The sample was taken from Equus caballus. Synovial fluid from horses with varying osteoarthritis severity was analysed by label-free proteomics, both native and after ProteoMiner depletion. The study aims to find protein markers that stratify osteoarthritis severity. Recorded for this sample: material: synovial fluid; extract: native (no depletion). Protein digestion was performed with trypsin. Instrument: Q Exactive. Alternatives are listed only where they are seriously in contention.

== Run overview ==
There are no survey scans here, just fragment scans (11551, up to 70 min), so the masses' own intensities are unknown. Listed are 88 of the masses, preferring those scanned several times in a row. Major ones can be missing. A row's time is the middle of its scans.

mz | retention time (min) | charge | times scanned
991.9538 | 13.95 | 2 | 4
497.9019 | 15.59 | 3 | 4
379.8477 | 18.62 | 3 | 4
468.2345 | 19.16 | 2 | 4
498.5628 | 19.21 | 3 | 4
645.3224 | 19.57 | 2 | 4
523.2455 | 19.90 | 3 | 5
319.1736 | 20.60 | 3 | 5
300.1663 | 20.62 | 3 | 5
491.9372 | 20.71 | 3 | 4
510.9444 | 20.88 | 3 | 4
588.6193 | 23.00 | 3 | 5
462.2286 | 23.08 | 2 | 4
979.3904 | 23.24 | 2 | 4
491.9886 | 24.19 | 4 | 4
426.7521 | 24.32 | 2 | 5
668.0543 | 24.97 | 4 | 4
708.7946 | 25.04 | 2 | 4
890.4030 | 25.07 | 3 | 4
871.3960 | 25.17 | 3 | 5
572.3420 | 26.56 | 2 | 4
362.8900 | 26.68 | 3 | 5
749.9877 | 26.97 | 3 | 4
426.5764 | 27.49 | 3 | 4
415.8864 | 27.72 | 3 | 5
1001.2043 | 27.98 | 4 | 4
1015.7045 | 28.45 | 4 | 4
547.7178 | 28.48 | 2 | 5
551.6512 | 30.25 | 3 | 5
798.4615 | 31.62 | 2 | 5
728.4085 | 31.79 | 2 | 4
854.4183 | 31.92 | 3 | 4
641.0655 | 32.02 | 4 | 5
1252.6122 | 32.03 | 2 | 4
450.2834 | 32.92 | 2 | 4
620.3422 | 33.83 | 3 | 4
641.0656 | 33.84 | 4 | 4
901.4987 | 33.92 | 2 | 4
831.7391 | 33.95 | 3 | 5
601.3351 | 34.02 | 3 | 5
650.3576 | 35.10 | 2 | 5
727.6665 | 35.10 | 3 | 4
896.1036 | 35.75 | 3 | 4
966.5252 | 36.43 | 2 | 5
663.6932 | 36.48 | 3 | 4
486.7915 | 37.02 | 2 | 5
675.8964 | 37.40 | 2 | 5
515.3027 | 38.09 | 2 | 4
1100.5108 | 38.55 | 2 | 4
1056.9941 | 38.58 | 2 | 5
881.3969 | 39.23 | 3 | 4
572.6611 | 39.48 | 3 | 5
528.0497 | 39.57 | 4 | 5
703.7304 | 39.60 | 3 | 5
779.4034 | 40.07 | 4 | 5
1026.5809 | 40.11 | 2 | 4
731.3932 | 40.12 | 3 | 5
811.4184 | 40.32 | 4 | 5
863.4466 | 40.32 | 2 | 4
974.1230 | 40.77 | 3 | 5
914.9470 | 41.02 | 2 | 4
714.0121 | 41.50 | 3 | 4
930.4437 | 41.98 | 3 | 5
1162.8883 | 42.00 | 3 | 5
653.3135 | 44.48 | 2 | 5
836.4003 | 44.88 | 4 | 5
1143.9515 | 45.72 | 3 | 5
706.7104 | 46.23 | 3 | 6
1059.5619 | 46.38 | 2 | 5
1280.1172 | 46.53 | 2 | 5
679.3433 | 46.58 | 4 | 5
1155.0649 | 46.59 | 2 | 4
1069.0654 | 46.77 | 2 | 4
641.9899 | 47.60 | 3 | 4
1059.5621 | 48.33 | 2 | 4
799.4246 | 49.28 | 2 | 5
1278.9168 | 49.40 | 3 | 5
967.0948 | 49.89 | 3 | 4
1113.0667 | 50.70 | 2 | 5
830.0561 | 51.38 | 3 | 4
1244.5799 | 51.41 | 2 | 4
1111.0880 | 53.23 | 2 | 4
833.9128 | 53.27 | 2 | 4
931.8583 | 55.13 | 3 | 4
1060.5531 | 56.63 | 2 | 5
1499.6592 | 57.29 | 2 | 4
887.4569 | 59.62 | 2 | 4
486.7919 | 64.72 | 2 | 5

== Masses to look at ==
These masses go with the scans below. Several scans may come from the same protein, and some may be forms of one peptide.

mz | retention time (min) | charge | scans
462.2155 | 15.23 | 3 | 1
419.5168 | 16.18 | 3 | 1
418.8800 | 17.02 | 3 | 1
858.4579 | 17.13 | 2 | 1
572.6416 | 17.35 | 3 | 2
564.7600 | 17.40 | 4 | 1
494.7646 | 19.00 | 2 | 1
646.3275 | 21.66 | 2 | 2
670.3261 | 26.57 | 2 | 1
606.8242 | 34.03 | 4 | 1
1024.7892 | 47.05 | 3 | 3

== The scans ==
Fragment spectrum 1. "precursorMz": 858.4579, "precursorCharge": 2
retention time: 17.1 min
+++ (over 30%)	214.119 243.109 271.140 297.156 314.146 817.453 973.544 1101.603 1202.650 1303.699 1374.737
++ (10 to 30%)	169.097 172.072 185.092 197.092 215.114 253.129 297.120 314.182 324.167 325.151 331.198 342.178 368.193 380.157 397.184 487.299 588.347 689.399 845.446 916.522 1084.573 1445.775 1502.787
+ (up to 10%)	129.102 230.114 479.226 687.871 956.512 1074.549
Proposed peptide: VNGAATTQGVQTTRPSK
Confidence in the match: 0.99
Assignments: [(129.102, "y1-H2O"), (172.072, "internal NG"), (185.092, "internal PS"), (197.092, "b2-NH3"), (214.119, "b2"), (230.114, "internal TQ"), (243.109, "internal NGA"), (253.129, "b3-H2O"), (271.140, "b3"), (314.146, "internal NGAA"), (314.182, "a4"), (324.167, "b4-H2O"), (325.151, "b4-NH3"), (331.198, "y3"), (342.178, "b4"), (487.299, "y4"), (588.347, "y5"), (687.871, "y13(2+)"), (689.399, "y6"), (817.453, "y7"), (916.522, "y8"), (956.512, "y9-NH3"), (973.544, "y9"), (1084.573, "y10-NH3"), (1101.603, "y10"), (1202.650, "y11"), (1303.699, "y12"), (1374.737, "y13"), (1445.775, "y14"), (1502.787, "y15")]

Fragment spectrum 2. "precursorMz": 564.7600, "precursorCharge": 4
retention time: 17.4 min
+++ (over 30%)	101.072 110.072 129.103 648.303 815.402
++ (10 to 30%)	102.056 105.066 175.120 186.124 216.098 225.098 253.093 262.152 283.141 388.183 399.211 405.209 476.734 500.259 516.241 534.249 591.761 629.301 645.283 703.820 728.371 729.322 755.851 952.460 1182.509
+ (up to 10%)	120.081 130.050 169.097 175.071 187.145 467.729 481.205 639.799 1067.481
Proposed peptide: GKDSQETSQLDDHSVETHSR
Confidence in the match: 0.99
Assignments: [(101.072, "Imm-Q"), (102.056, "Imm-E"), (110.072, "Imm-H"), (169.097, "b2-NH3"), (175.120, "y1"), (186.124, "b2"), (216.098, "internal SQ"), (225.098, "internal HS"), (253.093, "internal DH"), (262.152, "y2"), (283.141, "b3-H2O"), (388.183, "b4"), (399.211, "y3"), (467.729, "y8-H2O(2+)"), (476.734, "y8(2+)"), (481.205, "internal LDDH"), (500.259, "y4"), (516.241, "b5"), (534.249, "y9(2+)"), (591.761, "y10(2+)"), (629.301, "y5"), (645.283, "b6"), (648.303, "y11(2+)"), (703.820, "y12-NH3(2+)"), (728.371, "y6"), (755.851, "y13(2+)"), (815.402, "y7"), (952.460, "y8"), (1067.481, "y9"), (1182.509, "y10")]

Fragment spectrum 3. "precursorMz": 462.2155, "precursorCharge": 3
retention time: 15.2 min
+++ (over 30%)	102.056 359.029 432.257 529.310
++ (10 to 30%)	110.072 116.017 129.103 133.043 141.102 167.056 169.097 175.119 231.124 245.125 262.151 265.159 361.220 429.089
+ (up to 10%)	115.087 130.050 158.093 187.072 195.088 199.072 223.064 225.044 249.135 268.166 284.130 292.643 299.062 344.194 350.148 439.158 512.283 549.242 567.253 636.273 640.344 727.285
Proposed peptide: KHGEDC[Carbamidomethyl]EPAVSR
Confidence in the match: 0.99
Assignments: [(102.056, "Imm-E"), (110.072, "Imm-H"), (133.043, "Imm-C(cam)"), (141.102, "internal PA-CO"), (158.093, "y1-NH3"), (169.097, "internal PA"), (175.119, "y1"), (187.072, "internal GE"), (195.088, "internal HG"), (245.125, "y2-NH3"), (249.135, "b2-NH3"), (262.151, "y2"), (265.159, "y5(2+)"), (268.166, "internal PAV"), (284.130, "b5(2+)"), (344.194, "y3-NH3"), (361.220, "y3"), (432.257, "y4"), (439.158, "internal HGED"), (512.283, "y5-NH3"), (529.310, "y5"), (549.242, "b5-H2O"), (567.253, "b5"), (640.344, "y6-H2O"), (727.285, "b6")]

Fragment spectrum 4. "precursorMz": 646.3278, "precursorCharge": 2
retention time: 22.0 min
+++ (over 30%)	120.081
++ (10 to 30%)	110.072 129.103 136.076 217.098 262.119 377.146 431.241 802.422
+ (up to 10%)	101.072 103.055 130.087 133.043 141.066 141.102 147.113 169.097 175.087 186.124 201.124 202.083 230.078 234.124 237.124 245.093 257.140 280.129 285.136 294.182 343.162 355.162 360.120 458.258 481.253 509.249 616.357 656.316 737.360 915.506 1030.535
Proposed peptide: FNDLGEK[Carbamidomethyl]HFK
Confidence in the match: 0.70
Other contenders: other [0.30]
Assignments: [(110.072, "Imm-H"), (120.081, "Imm-F"), (129.103, "y1-H2O"), (130.087, "y1-NH3"), (147.113, "y1"), (202.083, "internal ND-CO"), (230.078, "internal ND"), (234.124, "a2"), (245.093, "b2-NH3"), (257.140, "internal HF-CO"), (262.119, "b2"), (285.136, "internal HF"), (294.182, "y2"), (343.162, "internal NDL"), (360.120, "b3-NH3"), (377.146, "b3"), (431.241, "y3"), (458.258, "y7(2+)"), (509.249, "internal GEK[Carbamidomethyl]H"), (616.357, "y4"), (802.422, "y6"), (915.506, "y7"), (1030.535, "y8")]

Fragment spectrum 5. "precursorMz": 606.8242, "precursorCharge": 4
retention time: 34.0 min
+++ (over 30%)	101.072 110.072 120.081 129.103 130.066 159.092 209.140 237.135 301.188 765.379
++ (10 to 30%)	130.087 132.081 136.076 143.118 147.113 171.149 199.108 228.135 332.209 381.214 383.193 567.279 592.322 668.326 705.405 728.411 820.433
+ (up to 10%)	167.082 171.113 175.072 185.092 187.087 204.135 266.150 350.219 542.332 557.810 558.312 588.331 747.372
Proposed peptide: HVLNQIDKVQVWAQPTGESFK
Confidence in the match: 0.99
Assignments: [(101.072, "Imm-Q"), (110.072, "Imm-H"), (120.081, "Imm-F"), (129.103, "y1-H2O"), (130.087, "y1-NH3"), (147.113, "y1"), (159.092, "Imm-W"), (171.113, "internal PT-CO"), (199.108, "internal PT"), (209.140, "a2"), (228.135, "internal LN"), (237.135, "b2"), (332.209, "b3-H2O"), (350.219, "b3"), (381.214, "y3"), (383.193, "y7(2+)"), (567.279, "y5"), (588.331, "b10(2+)"), (592.322, "b5"), (668.326, "y6"), (705.405, "b6"), (747.372, "y7-H2O"), (765.379, "y7"), (820.433, "b7")]

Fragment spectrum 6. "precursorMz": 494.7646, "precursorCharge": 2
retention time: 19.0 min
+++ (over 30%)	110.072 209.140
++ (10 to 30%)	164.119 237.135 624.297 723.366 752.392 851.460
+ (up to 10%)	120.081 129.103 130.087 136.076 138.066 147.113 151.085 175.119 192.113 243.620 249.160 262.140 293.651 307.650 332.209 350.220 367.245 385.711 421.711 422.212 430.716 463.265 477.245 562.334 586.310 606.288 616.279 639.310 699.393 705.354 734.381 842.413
Proposed peptide: unknown

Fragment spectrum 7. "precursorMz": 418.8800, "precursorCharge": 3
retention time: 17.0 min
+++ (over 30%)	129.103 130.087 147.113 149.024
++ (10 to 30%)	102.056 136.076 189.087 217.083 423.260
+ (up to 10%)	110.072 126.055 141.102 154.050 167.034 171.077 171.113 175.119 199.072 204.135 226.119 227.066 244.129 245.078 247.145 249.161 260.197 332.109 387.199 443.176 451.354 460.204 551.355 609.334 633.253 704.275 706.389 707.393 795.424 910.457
Proposed peptide: KSEDEDKYLK
Confidence in the match: 0.99
Assignments: [(102.056, "Imm-E"), (129.103, "y1-H2O"), (130.087, "y1-NH3"), (136.076, "Imm-Y"), (147.113, "y1"), (260.197, "y2"), (332.109, "internal SED"), (423.260, "y3"), (443.176, "b4-NH3"), (460.204, "b4"), (551.355, "y4"), (704.275, "b6"), (795.424, "y6"), (910.457, "y7")]

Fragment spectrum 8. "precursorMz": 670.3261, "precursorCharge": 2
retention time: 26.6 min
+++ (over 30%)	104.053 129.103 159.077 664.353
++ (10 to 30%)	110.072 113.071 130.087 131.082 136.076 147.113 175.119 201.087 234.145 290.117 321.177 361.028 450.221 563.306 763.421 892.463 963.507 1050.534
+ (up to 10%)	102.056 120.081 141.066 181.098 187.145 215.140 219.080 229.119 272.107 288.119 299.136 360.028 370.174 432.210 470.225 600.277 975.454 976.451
Proposed peptide: TGMSAEVTIESSK
Confidence in the match: 0.99
Assignments: [(102.056, "Imm-E"), (104.053, "Imm-M"), (129.103, "y1-H2O"), (130.087, "y1-NH3"), (131.082, "a2"), (141.066, "b2-H2O"), (147.113, "y1"), (159.077, "b2"), (187.145, "internal TI-CO"), (201.087, "internal AE"), (215.140, "internal TI"), (219.080, "internal MS"), (229.119, "internal EV"), (234.145, "y2"), (272.107, "b3-H2O"), (288.119, "internal SAE"), (290.117, "b3"), (321.177, "y3"), (432.210, "y4-H2O"), (450.221, "y4"), (563.306, "y5"), (664.353, "y6"), (763.421, "y7"), (892.463, "y8"), (963.507, "y9"), (1050.534, "y10")]

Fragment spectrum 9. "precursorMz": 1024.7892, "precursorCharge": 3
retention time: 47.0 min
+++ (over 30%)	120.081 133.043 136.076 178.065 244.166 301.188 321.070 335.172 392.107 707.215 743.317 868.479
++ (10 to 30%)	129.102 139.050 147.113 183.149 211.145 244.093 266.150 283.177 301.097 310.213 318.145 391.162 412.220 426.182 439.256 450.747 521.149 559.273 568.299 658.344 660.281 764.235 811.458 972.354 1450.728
Proposed peptide: C[Carbamidomethyl]C[Carbamidomethyl]AEADPPAC[Carbamidomethyl]YATVFDQFTPLVEE[Carbamidomethyl]PK
Confidence in the match: 0.30
Other contenders: other [0.70]
Assignments: [(120.081, "Imm-F"), (129.102, "y1-H2O"), (133.043, "a1"), (136.076, "Imm-Y"), (147.113, "y1"), (183.149, "internal PL-CO"), (211.145, "internal PL"), (244.093, "internal DQ"), (244.166, "y2"), (266.150, "internal PPA"), (310.213, "internal PLV"), (321.070, "b2"), (391.162, "internal FDQ"), (392.107, "b3"), (412.220, "y3-H2O"), (426.182, "internal PPAC[Carbamidomethyl]"), (439.256, "internal PLVE"), (521.149, "b4"), (559.273, "y4"), (658.344, "y5"), (660.281, "internal PPAC[Carbamidomethyl]YA"), (707.215, "b6"), (868.479, "y7"), (972.354, "b9")]

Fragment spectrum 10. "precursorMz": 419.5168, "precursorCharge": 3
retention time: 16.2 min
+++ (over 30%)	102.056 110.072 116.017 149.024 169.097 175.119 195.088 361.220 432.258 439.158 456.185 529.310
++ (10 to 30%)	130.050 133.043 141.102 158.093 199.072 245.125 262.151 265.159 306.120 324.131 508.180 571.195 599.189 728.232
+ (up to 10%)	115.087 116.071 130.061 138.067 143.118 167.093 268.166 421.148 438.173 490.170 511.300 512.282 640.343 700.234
Relative to scan 3, the neutral mass is about 128.10 Da lighter. Recurring here: scan 3's y1, y2, y3, y4, y5 and y5(2+). Moved by the same mass: scan 3's b5 to 439.158 (b4 here), b6 to 599.189 (b5 here).
Proposed peptide: HGEDC[Carbamidomethyl]EPAVSR
Confidence in the match: 0.99
Assignments: [(102.056, "Imm-E"), (110.072, "Imm-H"), (133.043, "Imm-C(cam)"), (141.102, "internal PA-CO"), (158.093, "y1-NH3"), (167.093, "a2"), (169.097, "internal PA"), (175.119, "y1"), (195.088, "b2"), (245.125, "y2-NH3"), (262.151, "y2"), (265.159, "y5(2+)"), (268.166, "internal PAV"), (306.120, "b3-H2O"), (324.131, "b3"), (361.220, "y3"), (421.148, "b4-H2O"), (432.258, "y4"), (439.158, "b4"), (511.300, "y5-H2O"), (512.282, "y5-NH3"), (529.310, "y5"), (571.195, "a5"), (599.189, "b5"), (640.343, "y6-H2O"), (700.234, "a6"), (728.232, "b6")]

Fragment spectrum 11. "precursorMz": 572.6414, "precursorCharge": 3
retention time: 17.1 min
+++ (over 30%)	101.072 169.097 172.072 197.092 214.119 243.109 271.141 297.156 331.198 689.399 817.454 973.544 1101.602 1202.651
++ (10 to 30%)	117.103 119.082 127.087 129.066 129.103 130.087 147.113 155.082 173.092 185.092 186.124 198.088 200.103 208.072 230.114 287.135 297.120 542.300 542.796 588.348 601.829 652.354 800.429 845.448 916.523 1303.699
Same neutral mass as scan 1, in a different charge state and at about the same time. Recurring here: that scan's y5, y6, y7, y8, y9, y10, y11 and y12.
Proposed peptide: VNGAATTQGVQTTRPSK
Confidence in the match: 0.99
Assignments: [(101.072, "Imm-Q"), (129.066, "internal GA"), (129.103, "y1-H2O"), (130.087, "y1-NH3"), (147.113, "y1"), (155.082, "internal AT-H2O"), (172.072, "internal NG"), (173.092, "internal AT"), (185.092, "internal PS"), (186.124, "a2"), (197.092, "b2-NH3"), (200.103, "internal GAA"), (214.119, "b2"), (230.114, "internal TQ"), (243.109, "internal NGA"), (271.141, "b3"), (287.135, "internal TQG"), (331.198, "y3"), (542.300, "y10-H2O(2+)"), (542.796, "y10-NH3(2+)"), (588.348, "y5"), (601.829, "y11(2+)"), (652.354, "y12(2+)"), (689.399, "y6"), (800.429, "y7-NH3"), (817.454, "y7"), (916.523, "y8"), (973.544, "y9"), (1101.602, "y10"), (1202.651, "y11"), (1303.699, "y12")]

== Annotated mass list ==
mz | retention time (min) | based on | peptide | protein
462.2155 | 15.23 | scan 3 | KHGEDC[Carbamidomethyl]EPAVSR | hrg
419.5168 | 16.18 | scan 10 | HGEDC[Carbamidomethyl]EPAVSR | hrg
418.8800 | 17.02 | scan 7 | KSEDEDKYLK | SPP1
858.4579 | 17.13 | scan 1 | VNGAATTQGVQTTRPSK | IGL
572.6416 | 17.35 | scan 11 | VNGAATTQGVQTTRPSK | IGL
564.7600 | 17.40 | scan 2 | GKDSQETSQLDDHSVETHSR | SPP1
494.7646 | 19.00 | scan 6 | unlabelled | -
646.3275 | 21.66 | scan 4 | FNDLGEK[Carbamidomethyl]HFK (uncertain) | ALB, if the peptide is right
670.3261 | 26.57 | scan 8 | TGMSAEVTIESSK | A2M
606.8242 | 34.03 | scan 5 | HVLNQIDKVQVWAQPTGESFK | AHSG
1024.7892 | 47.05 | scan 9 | C[Carbamidomethyl]C[Carbamidomethyl]AEADPPAC[Carbamidomethyl]YATVFDQFTPLVEE[Carbamidomethyl]PK (only a guess) | a variant or close relative of ALB, if the peptide is right

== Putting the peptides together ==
- Scans 2 and 7: 2 peptides of Secreted phosphoprotein 1 (SPP1, F7AYC1). These scans cover residues 220-239 and 289-298 of its 313 residues.
- Scans 3 and 10: 2 peptides of Histidine-rich glycoprotein (hrg, A0A915VF08). These scans cover residues 87-98 of its 509 residues.